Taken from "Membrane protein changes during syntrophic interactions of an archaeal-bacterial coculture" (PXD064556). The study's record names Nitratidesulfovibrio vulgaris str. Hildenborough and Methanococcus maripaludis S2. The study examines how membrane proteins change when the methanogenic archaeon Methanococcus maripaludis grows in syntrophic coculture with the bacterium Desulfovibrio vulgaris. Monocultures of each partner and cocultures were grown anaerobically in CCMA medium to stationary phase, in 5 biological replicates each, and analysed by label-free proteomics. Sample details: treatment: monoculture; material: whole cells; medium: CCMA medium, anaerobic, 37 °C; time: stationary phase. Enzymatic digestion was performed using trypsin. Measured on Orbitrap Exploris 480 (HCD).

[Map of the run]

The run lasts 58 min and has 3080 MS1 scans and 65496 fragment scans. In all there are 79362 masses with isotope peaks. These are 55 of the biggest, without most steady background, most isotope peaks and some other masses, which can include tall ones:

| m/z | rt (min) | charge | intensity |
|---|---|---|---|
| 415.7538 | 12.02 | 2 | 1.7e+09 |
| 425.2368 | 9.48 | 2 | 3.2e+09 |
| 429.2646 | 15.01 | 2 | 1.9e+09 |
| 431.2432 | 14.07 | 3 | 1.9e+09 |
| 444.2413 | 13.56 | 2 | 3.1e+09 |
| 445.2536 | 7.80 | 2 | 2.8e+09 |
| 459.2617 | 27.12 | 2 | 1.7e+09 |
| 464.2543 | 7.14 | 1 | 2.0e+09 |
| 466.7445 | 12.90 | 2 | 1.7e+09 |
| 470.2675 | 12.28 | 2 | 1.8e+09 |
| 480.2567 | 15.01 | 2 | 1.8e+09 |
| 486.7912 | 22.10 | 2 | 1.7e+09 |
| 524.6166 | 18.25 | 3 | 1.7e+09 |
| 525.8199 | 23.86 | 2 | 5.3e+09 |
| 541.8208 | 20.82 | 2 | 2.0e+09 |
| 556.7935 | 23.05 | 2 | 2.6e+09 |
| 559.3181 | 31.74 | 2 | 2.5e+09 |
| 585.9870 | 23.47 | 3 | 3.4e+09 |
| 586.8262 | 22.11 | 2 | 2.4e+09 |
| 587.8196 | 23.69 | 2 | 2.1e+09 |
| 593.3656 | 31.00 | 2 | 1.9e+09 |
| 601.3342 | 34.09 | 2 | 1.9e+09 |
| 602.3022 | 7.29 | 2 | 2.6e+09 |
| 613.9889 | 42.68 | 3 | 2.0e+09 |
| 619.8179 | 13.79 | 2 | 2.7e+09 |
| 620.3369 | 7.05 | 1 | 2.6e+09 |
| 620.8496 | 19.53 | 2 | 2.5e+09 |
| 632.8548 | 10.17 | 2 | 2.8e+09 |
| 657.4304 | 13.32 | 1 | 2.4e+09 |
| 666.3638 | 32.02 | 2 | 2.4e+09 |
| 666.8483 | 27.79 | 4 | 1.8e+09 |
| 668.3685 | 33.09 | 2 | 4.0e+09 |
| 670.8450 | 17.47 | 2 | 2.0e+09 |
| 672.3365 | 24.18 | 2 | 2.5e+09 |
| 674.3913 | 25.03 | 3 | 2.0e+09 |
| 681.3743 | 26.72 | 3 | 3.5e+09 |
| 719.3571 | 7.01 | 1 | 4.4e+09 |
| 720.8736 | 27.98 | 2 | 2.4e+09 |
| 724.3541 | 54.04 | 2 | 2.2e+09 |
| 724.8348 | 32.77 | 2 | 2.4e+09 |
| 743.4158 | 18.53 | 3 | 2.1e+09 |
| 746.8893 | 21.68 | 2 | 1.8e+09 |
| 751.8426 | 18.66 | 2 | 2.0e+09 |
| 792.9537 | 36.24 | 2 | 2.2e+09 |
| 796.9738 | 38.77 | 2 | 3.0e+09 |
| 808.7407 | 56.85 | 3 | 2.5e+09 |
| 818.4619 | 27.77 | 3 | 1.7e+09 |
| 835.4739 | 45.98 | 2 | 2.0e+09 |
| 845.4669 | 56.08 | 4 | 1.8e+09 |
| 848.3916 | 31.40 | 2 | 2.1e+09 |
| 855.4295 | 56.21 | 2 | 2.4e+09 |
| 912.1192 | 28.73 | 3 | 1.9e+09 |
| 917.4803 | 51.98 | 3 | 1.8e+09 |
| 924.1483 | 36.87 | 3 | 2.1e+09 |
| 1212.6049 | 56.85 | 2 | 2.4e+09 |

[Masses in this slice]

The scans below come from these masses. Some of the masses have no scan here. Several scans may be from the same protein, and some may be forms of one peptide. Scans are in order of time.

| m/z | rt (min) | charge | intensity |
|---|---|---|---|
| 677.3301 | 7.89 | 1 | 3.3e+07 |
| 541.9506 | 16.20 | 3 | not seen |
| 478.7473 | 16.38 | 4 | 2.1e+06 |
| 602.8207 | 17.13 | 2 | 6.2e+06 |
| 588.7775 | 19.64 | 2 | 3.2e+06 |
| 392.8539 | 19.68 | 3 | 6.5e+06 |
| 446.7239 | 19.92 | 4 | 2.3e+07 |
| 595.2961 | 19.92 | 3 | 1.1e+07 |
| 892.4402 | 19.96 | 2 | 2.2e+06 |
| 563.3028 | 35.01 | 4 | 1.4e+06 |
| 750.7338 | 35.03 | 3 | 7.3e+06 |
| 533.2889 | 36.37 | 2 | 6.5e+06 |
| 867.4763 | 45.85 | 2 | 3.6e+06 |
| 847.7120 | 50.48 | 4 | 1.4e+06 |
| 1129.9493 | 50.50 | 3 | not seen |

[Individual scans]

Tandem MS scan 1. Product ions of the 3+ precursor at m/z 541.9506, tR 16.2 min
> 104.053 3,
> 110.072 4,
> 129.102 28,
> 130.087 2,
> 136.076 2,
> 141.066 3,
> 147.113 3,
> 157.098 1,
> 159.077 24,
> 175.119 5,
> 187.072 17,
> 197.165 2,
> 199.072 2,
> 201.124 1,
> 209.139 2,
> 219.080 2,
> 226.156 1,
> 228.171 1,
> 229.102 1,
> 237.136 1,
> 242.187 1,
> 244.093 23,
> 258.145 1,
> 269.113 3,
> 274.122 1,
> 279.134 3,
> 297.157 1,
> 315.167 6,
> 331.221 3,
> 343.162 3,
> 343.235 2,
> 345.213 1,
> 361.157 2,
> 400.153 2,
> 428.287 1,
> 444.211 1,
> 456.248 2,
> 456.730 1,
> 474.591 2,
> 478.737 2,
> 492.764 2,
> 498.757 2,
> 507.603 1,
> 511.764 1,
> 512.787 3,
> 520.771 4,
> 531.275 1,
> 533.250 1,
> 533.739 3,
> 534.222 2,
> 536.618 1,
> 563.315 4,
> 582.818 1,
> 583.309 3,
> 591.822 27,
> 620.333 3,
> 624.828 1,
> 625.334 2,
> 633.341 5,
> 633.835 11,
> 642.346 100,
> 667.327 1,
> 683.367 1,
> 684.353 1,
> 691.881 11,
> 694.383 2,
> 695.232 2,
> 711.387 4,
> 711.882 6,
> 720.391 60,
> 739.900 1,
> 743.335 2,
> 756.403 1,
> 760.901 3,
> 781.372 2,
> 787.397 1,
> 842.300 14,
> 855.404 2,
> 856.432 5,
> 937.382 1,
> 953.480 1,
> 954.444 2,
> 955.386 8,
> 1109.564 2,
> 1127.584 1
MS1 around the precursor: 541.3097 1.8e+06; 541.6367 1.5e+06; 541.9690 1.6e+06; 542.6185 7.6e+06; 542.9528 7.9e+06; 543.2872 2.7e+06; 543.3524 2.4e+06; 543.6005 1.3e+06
Leading candidate: not identified

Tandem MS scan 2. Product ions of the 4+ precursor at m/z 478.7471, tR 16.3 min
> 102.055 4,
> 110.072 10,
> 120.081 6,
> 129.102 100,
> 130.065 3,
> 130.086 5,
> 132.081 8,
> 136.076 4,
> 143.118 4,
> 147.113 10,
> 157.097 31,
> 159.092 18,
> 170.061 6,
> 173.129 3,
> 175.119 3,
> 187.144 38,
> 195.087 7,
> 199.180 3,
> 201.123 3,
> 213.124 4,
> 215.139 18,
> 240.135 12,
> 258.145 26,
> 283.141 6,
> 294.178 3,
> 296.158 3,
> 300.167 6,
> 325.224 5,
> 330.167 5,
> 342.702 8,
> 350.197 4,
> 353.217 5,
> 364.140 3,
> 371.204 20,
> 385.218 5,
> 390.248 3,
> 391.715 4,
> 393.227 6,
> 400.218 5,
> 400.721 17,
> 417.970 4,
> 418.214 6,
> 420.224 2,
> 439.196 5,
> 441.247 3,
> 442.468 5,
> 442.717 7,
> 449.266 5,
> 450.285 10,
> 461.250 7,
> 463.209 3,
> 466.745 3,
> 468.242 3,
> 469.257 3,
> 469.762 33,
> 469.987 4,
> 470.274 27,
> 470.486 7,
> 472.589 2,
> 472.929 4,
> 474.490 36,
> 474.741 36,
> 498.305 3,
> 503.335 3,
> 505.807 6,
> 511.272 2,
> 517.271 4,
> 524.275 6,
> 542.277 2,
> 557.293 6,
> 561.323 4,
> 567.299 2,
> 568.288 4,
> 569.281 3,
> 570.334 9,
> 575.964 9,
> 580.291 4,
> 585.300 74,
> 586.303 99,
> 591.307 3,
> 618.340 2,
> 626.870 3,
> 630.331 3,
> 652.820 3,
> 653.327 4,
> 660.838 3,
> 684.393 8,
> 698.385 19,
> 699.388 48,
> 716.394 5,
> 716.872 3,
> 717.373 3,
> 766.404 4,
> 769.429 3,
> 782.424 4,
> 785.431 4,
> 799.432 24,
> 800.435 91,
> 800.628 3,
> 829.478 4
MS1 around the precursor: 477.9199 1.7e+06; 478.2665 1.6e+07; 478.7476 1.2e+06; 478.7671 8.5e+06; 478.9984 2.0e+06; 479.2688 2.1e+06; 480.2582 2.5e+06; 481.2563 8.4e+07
Leading candidate: WGHVKEQFDTPHFRK 0.90
Assignments: 147.113 = y(1) | 450.285 = y(3) | 294.178 = y(4) 2+ | 684.393 = y(5) | 342.702 = y(5) 2+ | 785.431 = y(6) | 393.227 = y(6) 2+ | 524.275 = y(8) 2+ | 652.820 = y(10) 2+ | 716.872 = y(11) 2+ | 766.404 = y(12) 2+ | 511.272 = y(12) 3+ | 417.970 = y(13) 4+ | 575.964 = y(14) 3+ | 129.102 = y(1)-H2O | 130.086 = y(1)-NH3 | 591.307 = b(5)-NH3 | 296.158 = b(5)-NH3 2+ | 474.490 = parent-NH3 4+ | 102.055 = immonium E | 110.072 = immonium H | 120.081 = immonium F | 159.092 = immonium W | 474.741 = parent-NH3 4+ 13C | 653.327 = y(10) 2+ 13C | 717.373 = y(11) 2+ 13C

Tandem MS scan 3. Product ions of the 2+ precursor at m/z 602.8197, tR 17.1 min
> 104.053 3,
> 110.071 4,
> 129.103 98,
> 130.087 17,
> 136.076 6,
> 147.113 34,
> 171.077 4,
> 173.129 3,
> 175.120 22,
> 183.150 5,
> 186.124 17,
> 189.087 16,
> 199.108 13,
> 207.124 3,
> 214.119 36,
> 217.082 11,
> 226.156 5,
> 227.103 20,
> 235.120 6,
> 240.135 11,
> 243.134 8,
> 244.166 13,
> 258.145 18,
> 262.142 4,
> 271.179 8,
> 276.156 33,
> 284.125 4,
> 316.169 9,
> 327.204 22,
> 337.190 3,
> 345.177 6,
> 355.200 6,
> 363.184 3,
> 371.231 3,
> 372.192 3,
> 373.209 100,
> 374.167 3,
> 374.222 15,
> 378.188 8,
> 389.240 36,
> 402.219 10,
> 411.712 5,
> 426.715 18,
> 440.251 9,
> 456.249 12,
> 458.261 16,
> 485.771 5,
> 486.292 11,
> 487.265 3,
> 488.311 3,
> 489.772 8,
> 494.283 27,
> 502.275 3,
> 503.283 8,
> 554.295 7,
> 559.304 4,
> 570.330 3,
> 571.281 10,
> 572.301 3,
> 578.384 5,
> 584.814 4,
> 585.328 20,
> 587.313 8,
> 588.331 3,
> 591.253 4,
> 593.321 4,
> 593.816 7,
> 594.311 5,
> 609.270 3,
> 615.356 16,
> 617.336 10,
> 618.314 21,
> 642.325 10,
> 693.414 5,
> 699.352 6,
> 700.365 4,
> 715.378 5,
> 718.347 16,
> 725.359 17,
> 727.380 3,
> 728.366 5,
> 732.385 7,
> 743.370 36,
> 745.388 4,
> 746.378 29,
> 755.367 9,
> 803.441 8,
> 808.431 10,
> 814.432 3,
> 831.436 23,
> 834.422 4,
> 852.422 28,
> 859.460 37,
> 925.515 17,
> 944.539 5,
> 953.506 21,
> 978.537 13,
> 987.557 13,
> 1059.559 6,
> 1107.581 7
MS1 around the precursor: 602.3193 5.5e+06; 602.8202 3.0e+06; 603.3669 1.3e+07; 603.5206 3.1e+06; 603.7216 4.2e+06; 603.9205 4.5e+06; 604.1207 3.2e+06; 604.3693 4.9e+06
Leading candidate: SEKLEMIPEK at M+1 0.99
Assignments: 147.113 = y(1) | 276.156 = y(2) | 373.209 = y(3) | 486.292 = y(4) | 617.336 = y(5) | 746.378 = y(6) | 859.460 = y(7) | 987.557 = y(8) | 494.283 = y(8) 2+ | 217.082 = b(2) | 345.177 = b(3) | 458.261 = b(4) | 718.347 = b(6) | 831.436 = b(7) | 129.103 = y(1)-H2O | 130.087 = y(1)-NH3 | 258.145 = y(2)-H2O | 355.200 = y(3)-H2O | 728.366 = y(6)-H2O | 485.771 = y(8)-NH3 2+ | 440.251 = b(4)-H2O | 189.087 = a(2) | 803.441 = a(7) | 371.231 = internal-EKL | 104.053 = immonium M

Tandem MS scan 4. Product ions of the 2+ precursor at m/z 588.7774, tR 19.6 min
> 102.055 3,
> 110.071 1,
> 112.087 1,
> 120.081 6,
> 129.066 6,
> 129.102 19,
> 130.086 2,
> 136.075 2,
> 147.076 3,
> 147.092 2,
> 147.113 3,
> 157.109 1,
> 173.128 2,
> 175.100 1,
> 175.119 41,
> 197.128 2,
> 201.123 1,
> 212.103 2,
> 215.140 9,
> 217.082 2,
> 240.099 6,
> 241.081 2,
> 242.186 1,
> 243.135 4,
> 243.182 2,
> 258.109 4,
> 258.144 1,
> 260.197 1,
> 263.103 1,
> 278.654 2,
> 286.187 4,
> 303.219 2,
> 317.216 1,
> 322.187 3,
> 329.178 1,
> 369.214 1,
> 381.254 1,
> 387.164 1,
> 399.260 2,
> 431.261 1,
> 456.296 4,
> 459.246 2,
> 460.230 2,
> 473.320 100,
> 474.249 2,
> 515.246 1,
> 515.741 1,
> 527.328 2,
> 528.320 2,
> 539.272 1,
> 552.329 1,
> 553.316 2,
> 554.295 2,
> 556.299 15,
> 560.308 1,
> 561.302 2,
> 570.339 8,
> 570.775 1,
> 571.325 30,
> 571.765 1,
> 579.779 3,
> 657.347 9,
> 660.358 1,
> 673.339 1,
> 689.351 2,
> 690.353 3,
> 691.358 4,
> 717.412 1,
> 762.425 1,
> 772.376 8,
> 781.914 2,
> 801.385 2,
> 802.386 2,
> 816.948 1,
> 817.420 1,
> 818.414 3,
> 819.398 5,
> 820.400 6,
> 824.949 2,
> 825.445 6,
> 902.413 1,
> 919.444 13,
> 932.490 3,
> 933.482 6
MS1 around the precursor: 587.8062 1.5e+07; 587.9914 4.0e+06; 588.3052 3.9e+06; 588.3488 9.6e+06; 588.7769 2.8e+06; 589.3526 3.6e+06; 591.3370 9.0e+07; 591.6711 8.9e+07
Leading candidate: EQFDTPHFR 0.99
Assignments: 175.119 = y(1) | 322.187 = y(2) | 459.246 = y(3) | 556.299 = y(4) | 278.654 = y(4) 2+ | 657.347 = y(5) | 329.178 = y(5) 2+ | 772.376 = y(6) | 919.444 = y(7) | 460.230 = y(7) 2+ | 258.109 = b(2) | 157.109 = y(1)-H2O | 539.272 = y(4)-NH3 | 902.413 = y(7)-NH3 | 515.246 = y(8)-H2O 2+ | 515.741 = y(8)-NH3 2+ | 240.099 = b(2)-H2O | 241.081 = b(2)-NH3 | 387.164 = b(3)-H2O | 102.055 = a(1) | 110.071 = immonium H | 112.087 = immonium R-NH3 | 120.081 = immonium F

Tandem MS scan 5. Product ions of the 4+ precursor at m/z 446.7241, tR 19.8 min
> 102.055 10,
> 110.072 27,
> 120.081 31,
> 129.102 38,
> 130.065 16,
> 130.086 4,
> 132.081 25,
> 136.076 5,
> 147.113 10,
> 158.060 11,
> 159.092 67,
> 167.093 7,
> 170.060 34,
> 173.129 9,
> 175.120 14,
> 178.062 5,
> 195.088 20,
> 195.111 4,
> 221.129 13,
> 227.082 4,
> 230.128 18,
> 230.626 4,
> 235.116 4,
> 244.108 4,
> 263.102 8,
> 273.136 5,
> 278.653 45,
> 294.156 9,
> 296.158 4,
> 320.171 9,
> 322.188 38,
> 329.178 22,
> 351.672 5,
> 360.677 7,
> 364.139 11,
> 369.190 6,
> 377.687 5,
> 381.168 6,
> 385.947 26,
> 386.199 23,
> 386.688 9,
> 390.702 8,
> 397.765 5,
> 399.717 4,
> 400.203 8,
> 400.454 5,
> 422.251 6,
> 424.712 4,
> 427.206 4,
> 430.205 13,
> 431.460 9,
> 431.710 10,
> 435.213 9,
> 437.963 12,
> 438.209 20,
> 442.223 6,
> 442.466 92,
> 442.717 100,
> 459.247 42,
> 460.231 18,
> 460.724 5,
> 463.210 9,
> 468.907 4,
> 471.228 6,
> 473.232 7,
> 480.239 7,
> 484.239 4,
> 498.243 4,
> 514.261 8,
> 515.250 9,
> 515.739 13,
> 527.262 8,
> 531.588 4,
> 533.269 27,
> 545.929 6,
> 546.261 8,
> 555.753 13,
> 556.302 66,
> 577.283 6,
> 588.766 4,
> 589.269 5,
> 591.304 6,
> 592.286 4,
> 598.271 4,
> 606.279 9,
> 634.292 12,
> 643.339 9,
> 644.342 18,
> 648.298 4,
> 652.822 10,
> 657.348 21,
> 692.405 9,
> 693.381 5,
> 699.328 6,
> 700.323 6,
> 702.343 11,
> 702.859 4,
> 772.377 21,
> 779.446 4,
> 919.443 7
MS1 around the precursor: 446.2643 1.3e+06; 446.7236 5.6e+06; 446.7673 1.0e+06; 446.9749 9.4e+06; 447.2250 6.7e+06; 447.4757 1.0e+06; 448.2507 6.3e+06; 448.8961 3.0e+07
Relative to scan 2, the neutral mass is about 128.09 Da lighter. Moved by the same mass, divided by the ion's charge: that scan's y(3) to 322.188 (y(2) here), y(4) 2+ to 230.128 (y(3) 2+ here), y(5) to 556.302 (y(4) here), y(5) 2+ to 278.653 (y(4) 2+ here), y(6) to 657.348 (y(5) here).
Leading candidate: WGHVKEQFDTPHFR 0.99
Assignments: 175.120 = y(1) | 322.188 = y(2) | 459.247 = y(3) | 230.128 = y(3) 2+ | 556.302 = y(4) | 278.653 = y(4) 2+ | 657.348 = y(5) | 329.178 = y(5) 2+ | 772.377 = y(6) | 386.688 = y(6) 2+ | 919.443 = y(7) | 460.231 = y(7) 2+ | 652.822 = y(10) 2+ | 514.261 = y(12) 3+ | 385.947 = y(12) 4+ | 533.269 = y(13) 3+ | 400.203 = y(13) 4+ | 244.108 = b(2) | 381.168 = b(3) | 480.239 = b(4) | 369.190 = b(6) 2+ | 320.171 = y(5)-H2O 2+ | 377.687 = y(6)-H2O 2+ | 515.250 = y(8)-H2O 2+ | 515.739 = y(8)-NH3 2+ | 591.304 = b(5)-NH3 | 296.158 = b(5)-NH3 2+ | 360.677 = b(6)-NH3 2+ | 424.712 = b(7)-NH3 2+ | 498.243 = b(8)-NH3 2+ | 555.753 = b(9)-NH3 2+ | 606.279 = b(10)-NH3 2+ | 442.223 = parent-H2O 4+ | 442.466 = parent-NH3 4+ | 167.093 = internal-GH-CO | 195.088 = internal-GH | 263.102 = internal-FD | 294.156 = internal-GHV | 422.251 = internal-GHVK | 102.055 = immonium E | 110.072 = immonium H | 120.081 = immonium F | 159.092 = immonium W | 386.199 = y(12) 4+ 13C | 400.454 = y(13) 4+ 13C | 442.717 = parent-NH3 4+ 13C

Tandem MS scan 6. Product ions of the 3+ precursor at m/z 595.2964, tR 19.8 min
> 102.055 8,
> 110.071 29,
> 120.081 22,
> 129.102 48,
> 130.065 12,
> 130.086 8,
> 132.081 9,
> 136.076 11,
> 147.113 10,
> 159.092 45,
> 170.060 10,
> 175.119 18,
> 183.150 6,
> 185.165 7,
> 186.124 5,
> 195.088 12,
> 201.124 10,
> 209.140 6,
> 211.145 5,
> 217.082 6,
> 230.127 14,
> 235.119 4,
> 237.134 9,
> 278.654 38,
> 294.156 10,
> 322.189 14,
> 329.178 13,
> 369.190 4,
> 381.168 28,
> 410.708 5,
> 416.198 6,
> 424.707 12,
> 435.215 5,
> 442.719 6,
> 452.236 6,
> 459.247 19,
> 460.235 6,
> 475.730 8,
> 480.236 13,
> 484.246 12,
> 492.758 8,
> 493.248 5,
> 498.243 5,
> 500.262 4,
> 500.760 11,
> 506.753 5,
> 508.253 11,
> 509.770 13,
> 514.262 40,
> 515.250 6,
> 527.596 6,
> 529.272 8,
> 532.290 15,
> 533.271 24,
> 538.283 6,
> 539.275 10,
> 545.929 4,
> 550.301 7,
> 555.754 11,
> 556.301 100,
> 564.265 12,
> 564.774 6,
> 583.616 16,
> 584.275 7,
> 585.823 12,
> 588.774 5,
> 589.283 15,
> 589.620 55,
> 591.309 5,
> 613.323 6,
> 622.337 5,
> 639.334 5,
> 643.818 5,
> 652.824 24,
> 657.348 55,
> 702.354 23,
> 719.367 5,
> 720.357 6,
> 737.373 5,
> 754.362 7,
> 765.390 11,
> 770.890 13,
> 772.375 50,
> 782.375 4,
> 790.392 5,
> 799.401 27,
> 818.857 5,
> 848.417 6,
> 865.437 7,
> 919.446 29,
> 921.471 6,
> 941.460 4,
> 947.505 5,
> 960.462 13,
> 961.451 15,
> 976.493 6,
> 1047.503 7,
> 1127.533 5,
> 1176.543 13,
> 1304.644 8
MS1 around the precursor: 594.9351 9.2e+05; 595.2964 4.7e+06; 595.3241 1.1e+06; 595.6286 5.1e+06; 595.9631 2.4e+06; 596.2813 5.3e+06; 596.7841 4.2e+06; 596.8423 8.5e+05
Same neutral mass as scan 5, in a different charge state and at about the same time. Recurring here: scan 5's y(4) 2+, y(5), y(5) 2+, y(6), y(7), y(10) 2+, y(12) 3+ and y(13) 3+.
Leading candidate: WGHVKEQFDTPHFR 0.99
Assignments: 175.119 = y(1) | 322.189 = y(2) | 459.247 = y(3) | 230.127 = y(3) 2+ | 556.301 = y(4) | 278.654 = y(4) 2+ | 657.348 = y(5) | 329.178 = y(5) 2+ | 772.375 = y(6) | 919.446 = y(7) | 1047.503 = y(8) | 1176.543 = y(9) | 588.774 = y(9) 2+ | 1304.644 = y(10) | 652.824 = y(10) 2+ | 702.354 = y(11) 2+ | 770.890 = y(12) 2+ | 514.262 = y(12) 3+ | 799.401 = y(13) 2+ | 533.271 = y(13) 3+ | 381.168 = b(3) | 480.236 = b(4) | 737.373 = b(6) | 369.190 = b(6) 2+ | 865.437 = b(7) | 506.753 = b(8) 2+ | 1127.533 = b(9) | 564.265 = b(9) 2+ | 539.275 = y(4)-NH3 | 639.334 = y(5)-H2O | 754.362 = y(6)-H2O | 515.250 = y(8)-H2O 2+ | 643.818 = y(10)-H2O 2+ | 790.392 = y(13)-H2O 2+ | 591.309 = b(5)-NH3 | 719.367 = b(6)-H2O | 720.357 = b(6)-NH3 | 848.417 = b(7)-NH3 | 424.707 = b(7)-NH3 2+ | 498.243 = b(8)-NH3 2+ | 555.754 = b(9)-NH3 2+ | 589.620 = parent-NH3 3+ | 195.088 = internal-GH | 209.140 = internal-HV-CO | 217.082 = internal-DT | 235.119 = internal-PH | 237.134 = internal-HV | 294.156 = internal-GHV | 102.055 = immonium E | 110.071 = immonium H | 120.081 = immonium F | 159.092 = immonium W

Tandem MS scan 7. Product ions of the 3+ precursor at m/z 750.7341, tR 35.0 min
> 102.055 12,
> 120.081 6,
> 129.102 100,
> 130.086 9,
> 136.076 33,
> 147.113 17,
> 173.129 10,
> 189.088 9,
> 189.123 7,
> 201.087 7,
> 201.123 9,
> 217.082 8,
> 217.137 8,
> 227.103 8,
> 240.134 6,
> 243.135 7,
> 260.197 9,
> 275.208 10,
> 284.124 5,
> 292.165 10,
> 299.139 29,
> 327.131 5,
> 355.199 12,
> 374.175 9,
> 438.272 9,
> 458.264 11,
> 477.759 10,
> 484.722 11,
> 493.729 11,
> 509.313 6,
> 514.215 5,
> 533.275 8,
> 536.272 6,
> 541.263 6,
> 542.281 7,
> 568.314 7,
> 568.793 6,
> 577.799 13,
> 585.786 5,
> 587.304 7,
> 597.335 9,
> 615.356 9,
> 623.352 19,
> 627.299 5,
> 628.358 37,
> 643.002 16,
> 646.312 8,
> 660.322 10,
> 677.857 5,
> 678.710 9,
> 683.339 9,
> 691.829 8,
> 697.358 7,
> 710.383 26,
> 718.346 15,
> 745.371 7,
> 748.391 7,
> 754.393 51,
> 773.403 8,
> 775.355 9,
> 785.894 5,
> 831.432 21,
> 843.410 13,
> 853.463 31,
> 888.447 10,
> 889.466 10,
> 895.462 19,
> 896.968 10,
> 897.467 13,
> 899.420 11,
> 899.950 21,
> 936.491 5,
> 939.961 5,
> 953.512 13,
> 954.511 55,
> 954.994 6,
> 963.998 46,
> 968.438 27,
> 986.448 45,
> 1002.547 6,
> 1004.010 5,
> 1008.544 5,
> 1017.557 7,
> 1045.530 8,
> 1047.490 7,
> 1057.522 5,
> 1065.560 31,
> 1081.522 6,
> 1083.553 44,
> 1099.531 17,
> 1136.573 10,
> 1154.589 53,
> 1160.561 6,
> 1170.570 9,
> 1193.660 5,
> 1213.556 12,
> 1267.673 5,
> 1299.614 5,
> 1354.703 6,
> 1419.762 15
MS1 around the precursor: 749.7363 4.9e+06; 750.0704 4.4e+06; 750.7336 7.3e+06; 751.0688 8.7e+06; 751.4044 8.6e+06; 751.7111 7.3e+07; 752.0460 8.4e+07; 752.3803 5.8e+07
Leading candidate: SEKLEMIPEKGIFMDEILK 0.99
Assignments: 147.113 = y(1) | 260.197 = y(2) | 748.391 = y(6) | 895.462 = y(7) | 1008.544 = y(8) | 1065.560 = y(9) | 1193.660 = y(10) | 597.335 = y(10) 2+ | 1419.762 = y(12) | 710.383 = y(12) 2+ | 896.968 = y(15) 2+ | 953.512 = y(16) 2+ | 1017.557 = y(17) 2+ | 678.710 = y(17) 3+ | 217.082 = b(2) | 458.264 = b(4) | 587.304 = b(5) | 718.346 = b(6) | 831.432 = b(7) | 1057.522 = b(9) | 129.102 = y(1)-H2O | 130.086 = y(1)-NH3 | 888.447 = y(15)-NH3 2+ | 189.088 = a(2) | 102.055 = immonium E | 120.081 = immonium F | 897.467 = y(15) 2+ 13C
Probable co-eluting peptide: YYKLDSESIAETVMNAYKK (3+, m/z 751.71): 275.208 = y(2) | 438.272 = y(3) | 568.314 = b(4) | 623.352 = y(5) | 683.339 = b(5) | 754.393 = y(6) | 853.463 = y(7) | 899.420 = b(7) | 954.511 = y(8) | 986.448 = b(8) | 1083.553 = y(9) | 1099.531 = b(9) | 1154.589 = y(10) | 1170.570 = b(10) | 1267.673 = y(11) | 1299.614 = b(11) | 1354.703 = y(12)

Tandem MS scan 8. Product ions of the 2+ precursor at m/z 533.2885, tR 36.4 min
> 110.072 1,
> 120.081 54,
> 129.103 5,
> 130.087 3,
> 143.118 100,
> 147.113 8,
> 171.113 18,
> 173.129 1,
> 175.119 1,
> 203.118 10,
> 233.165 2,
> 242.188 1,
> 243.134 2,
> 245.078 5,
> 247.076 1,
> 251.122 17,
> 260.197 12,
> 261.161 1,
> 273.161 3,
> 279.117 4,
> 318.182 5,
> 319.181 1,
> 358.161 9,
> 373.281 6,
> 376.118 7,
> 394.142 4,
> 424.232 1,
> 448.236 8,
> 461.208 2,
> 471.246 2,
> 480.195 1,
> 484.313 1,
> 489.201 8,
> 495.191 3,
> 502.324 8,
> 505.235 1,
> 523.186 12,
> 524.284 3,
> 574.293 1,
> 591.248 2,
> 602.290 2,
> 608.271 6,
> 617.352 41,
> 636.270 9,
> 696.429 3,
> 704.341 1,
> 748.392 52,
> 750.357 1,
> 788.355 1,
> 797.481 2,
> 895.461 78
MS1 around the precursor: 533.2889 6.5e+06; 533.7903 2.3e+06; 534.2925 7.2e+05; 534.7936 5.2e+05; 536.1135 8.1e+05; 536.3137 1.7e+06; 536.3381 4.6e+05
Against scan 7, this peptide measures about 1184.62 Da lighter. The peaks in common include that scan's y(1), y(2), y(6) and y(7).
Leading candidate: GIFMDEILK 0.99
Assignments: 147.113 = y(1) | 260.197 = y(2) | 373.281 = y(3) | 502.324 = y(4) | 617.352 = y(5) | 748.392 = y(6) | 895.461 = y(7) | 448.236 = y(7) 2+ | 171.113 = b(2) | 318.182 = b(3) | 129.103 = y(1)-H2O | 130.087 = y(1)-NH3 | 242.188 = y(2)-H2O | 484.313 = y(4)-H2O | 143.118 = a(2) | 524.284 = parent-H2O 2+ | 233.165 = internal-IF-CO | 243.134 = internal-EI | 245.078 = internal-DE | 247.076 = internal-MD | 251.122 = internal-FM-CO | 261.161 = internal-IF | 279.117 = internal-FM | 358.161 = internal-DEI | 376.118 = internal-MDE | 394.142 = internal-FMD | 471.246 = internal-DEIL | 489.201 = internal-MDEI | 523.186 = internal-FMDE | 120.081 = immonium F

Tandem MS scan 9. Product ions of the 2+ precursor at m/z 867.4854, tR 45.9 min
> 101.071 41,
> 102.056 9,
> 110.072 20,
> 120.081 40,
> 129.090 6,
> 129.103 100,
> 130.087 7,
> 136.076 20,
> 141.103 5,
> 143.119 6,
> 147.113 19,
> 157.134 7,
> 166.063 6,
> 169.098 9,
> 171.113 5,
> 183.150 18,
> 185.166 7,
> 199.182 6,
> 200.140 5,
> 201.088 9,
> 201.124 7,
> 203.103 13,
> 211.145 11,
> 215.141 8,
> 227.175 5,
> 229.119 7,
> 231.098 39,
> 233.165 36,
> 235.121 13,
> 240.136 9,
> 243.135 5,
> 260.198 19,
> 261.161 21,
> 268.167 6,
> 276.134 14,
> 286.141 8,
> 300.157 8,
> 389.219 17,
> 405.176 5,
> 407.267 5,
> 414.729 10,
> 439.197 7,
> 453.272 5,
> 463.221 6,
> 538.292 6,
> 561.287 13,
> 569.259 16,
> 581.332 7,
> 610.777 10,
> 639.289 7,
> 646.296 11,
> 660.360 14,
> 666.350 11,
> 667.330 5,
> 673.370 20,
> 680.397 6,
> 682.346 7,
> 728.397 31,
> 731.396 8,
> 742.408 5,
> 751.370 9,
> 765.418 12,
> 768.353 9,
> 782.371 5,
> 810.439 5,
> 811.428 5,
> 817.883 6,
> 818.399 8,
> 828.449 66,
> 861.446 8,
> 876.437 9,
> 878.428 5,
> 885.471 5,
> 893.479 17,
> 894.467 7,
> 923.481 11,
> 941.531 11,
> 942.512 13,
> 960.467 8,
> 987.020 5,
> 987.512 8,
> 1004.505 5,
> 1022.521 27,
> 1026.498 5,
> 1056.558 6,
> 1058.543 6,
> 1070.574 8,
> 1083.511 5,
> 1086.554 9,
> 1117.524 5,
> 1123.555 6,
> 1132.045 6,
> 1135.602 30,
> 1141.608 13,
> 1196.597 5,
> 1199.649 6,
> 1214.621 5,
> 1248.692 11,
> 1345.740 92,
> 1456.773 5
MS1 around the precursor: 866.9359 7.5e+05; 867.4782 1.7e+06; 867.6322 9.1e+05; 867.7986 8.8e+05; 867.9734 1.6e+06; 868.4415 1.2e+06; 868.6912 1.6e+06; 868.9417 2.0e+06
Leading candidate: LFQPILEQVQDYIK 0.99
Assignments: 147.113 = y(1) | 260.198 = y(2) | 538.292 = y(4) | 666.350 = y(5) | 765.418 = y(6) | 893.479 = y(7) | 1022.521 = y(8) | 1135.602 = y(9) | 1248.692 = y(10) | 1345.740 = y(11) | 673.370 = y(11) 2+ | 261.161 = b(2) | 389.219 = b(3) | 129.103 = y(1)-H2O | 130.087 = y(1)-NH3 | 1004.505 = y(8)-H2O | 728.397 = y(12)-H2O 2+ | 1456.773 = b(12)-H2O | 233.165 = a(2) | 453.272 = internal-PILE | 581.332 = internal-PILEQ | 680.397 = internal-PILEQV | 101.071 = immonium Q | 102.056 = immonium E | 120.081 = immonium F | 136.076 = immonium Y

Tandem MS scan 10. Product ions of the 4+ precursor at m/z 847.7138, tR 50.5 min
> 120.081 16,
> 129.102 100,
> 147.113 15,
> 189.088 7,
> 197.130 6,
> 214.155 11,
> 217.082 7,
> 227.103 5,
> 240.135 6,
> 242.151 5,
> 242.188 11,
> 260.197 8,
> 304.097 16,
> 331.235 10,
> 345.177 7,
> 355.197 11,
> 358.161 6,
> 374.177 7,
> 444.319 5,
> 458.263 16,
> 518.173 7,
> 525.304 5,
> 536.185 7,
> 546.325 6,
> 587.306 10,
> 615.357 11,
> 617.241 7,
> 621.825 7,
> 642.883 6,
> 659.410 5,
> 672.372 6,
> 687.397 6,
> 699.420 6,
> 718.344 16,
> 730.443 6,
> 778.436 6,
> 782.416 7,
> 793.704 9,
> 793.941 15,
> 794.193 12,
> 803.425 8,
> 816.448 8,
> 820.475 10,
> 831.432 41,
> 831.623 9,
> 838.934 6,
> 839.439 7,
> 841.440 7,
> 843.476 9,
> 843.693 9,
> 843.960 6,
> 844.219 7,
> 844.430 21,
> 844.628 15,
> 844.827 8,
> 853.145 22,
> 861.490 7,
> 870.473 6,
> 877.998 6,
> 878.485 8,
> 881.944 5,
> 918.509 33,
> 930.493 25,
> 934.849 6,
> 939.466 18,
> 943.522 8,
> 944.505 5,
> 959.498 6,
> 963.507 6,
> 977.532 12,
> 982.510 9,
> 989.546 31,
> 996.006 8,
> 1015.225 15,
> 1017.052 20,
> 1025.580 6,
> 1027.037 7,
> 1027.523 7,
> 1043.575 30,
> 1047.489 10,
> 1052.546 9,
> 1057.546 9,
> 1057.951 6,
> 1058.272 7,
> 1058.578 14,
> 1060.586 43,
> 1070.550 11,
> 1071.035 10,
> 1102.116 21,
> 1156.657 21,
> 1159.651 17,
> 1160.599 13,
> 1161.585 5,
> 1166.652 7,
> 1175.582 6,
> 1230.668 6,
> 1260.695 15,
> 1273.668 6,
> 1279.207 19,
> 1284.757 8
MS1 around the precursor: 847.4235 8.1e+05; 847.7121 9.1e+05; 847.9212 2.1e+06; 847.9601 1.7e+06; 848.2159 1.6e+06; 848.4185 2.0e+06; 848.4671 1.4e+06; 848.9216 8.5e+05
Against scan 7, this peptide measures about 1137.65 Da heavier. Recurring here: scan 7's b(2), b(4), b(5), b(6), b(7), y(1) and y(2). Shifted by that mass, divided by the ion's charge: scan 7's y(12) 2+ to 1279.207 (y(22) 2+ here).
Leading candidate: SEKLEMIPEKGIFMDEILKILNENEIAIK 0.99
Assignments: 147.113 = y(1) | 260.197 = y(2) | 331.235 = y(3) | 444.319 = y(4) | 687.397 = y(6) | 816.448 = y(7) | 930.493 = y(8) | 1043.575 = y(9) | 1156.657 = y(10) | 1284.757 = y(11) | 642.883 = y(11) 2+ | 699.420 = y(12) 2+ | 877.998 = y(15) 2+ | 943.522 = y(16) 2+ | 1017.052 = y(17) 2+ | 1102.116 = y(19) 2+ | 1230.668 = y(21) 2+ | 1279.207 = y(22) 2+ | 853.145 = y(22) 3+ | 977.532 = y(25) 3+ | 1015.225 = y(26) 3+ | 217.082 = b(2) | 345.177 = b(3) | 458.263 = b(4) | 587.306 = b(5) | 718.344 = b(6) | 831.432 = b(7) | 621.825 = b(11) 2+ | 939.466 = b(16) 2+ | 996.006 = b(17) 2+ | 1052.546 = b(18) 2+ | 782.416 = b(20) 3+ | 129.102 = y(1)-H2O | 242.188 = y(2)-H2O | 189.088 = a(2) | 355.197 = internal-PEK | 358.161 = internal-DEI | 374.177 = internal-LEM | 525.304 = internal-PEKGI | 672.372 = internal-PEKGIF | 120.081 = immonium F
Probable co-eluting peptide: DMGMTVAAGMAIQVTAK (2+, m/z 847.92): 304.097 = b(3) | 536.185 = b(5) | 546.325 = y(5) | 659.410 = y(6) | 730.443 = y(7) | 861.490 = y(8) | 918.509 = y(9) | 989.546 = y(10) | 1060.586 = y(11) | 1159.651 = y(12) | 1260.695 = y(13)

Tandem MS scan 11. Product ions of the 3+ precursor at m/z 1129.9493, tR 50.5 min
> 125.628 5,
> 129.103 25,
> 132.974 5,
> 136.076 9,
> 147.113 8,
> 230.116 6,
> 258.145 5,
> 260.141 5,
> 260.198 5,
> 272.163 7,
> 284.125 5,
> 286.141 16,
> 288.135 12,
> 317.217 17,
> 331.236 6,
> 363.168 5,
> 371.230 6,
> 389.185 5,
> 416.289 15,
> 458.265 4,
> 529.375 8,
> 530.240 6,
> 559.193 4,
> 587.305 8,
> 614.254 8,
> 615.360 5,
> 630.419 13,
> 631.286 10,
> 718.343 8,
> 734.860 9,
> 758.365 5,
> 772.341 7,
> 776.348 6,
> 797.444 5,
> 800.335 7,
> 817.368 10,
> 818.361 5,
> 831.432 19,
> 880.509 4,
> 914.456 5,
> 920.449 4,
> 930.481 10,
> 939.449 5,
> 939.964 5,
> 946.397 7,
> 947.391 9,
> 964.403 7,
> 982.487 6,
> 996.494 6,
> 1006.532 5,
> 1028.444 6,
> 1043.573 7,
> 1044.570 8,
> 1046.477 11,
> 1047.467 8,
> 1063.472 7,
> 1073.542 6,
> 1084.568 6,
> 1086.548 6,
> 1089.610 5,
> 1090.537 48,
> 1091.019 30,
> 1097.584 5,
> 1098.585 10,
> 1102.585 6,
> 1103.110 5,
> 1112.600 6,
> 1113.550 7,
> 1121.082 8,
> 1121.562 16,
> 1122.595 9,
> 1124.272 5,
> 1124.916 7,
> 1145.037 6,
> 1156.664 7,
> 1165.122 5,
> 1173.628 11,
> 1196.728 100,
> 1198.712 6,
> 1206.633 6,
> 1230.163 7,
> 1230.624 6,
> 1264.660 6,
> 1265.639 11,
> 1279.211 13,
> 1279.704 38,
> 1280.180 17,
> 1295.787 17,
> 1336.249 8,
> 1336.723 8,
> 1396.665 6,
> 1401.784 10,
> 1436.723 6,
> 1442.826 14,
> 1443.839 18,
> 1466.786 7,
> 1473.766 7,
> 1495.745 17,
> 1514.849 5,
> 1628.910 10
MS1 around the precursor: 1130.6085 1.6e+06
Same neutral mass as scan 10, at another charge and at about the same time. The peaks in common include scan 10's b(16) 2+, y(1), y(2), y(3), y(8), y(9), y(10) and y(22) 2+.
Leading candidate: SEKLEMIPEKGIFMDEILKILNENEIAIK 0.90
Assignments: 147.113 = y(1) | 260.198 = y(2) | 331.236 = y(3) | 930.481 = y(8) | 1043.573 = y(9) | 1156.664 = y(10) | 1279.211 = y(22) 2+ | 458.265 = b(4) | 587.305 = b(5) | 718.343 = b(6) | 831.432 = b(7) | 939.449 = b(16) 2+ | 129.103 = y(1)-H2O | 1124.272 = parent-NH3 3+ | 1044.570 = y(9) 13C | 1279.704 = y(22) 2+ 13C
Probable co-eluting peptide: TWTQNWM[Oxidation]VPENLITIVGLK (2+, m/z 1130.10): 288.135 = b(2) | 317.217 = y(3) | 389.185 = b(3) | 416.289 = y(4) | 529.375 = y(5) | 630.419 = y(6) | 631.286 = b(5) | 817.368 = b(6) | 964.403 = b(7) | 1063.472 = b(8) | 1196.728 = y(11) | 1442.826 = y(13) | 1628.910 = y(14)

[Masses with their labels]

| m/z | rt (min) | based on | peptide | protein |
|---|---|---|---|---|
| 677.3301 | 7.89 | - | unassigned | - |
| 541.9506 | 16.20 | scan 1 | unassigned | - |
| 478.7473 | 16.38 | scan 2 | WGHVKEQFDTPHFRK | Uncharacterized protein (Q6LZS5) |
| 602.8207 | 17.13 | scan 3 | SEKLEMIPEK at M+1 | Uncharacterized protein (Q6LZS5) |
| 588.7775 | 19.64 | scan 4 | EQFDTPHFR | Uncharacterized protein (Q6LZS5) |
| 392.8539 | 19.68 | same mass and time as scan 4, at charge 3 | EQFDTPHFR | Uncharacterized protein (Q6LZS5) |
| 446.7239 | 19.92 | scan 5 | WGHVKEQFDTPHFR | Uncharacterized protein (Q6LZS5) |
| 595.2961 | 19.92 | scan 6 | WGHVKEQFDTPHFR | Uncharacterized protein (Q6LZS5) |
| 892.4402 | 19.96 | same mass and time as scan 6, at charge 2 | WGHVKEQFDTPHFR | Uncharacterized protein (Q6LZS5) |
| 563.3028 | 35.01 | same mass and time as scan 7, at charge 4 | SEKLEMIPEKGIFMDEILK | Uncharacterized protein (Q6LZS5) |
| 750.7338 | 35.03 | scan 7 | SEKLEMIPEKGIFMDEILK | Uncharacterized protein (Q6LZS5) |
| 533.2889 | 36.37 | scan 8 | GIFMDEILK | Uncharacterized protein (Q6LZS5) |
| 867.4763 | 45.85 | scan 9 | LFQPILEQVQDYIK | Uncharacterized protein (Q6LZS5) |
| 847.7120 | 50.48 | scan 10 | SEKLEMIPEKGIFMDEILKILNENEIAIK | Uncharacterized protein (Q6LZS5) |
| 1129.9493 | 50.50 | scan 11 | SEKLEMIPEKGIFMDEILKILNENEIAIK | Uncharacterized protein (Q6LZS5) |

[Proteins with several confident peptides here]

- Scans 2, 3, 4, 5, 6, 7, 8, 9, 10 and 11: 8 peptides of Uncharacterized protein (MMP0549, Q6LZS5). These scans cover residues 61-75, 80-93 and 134-162 of its 182 residues.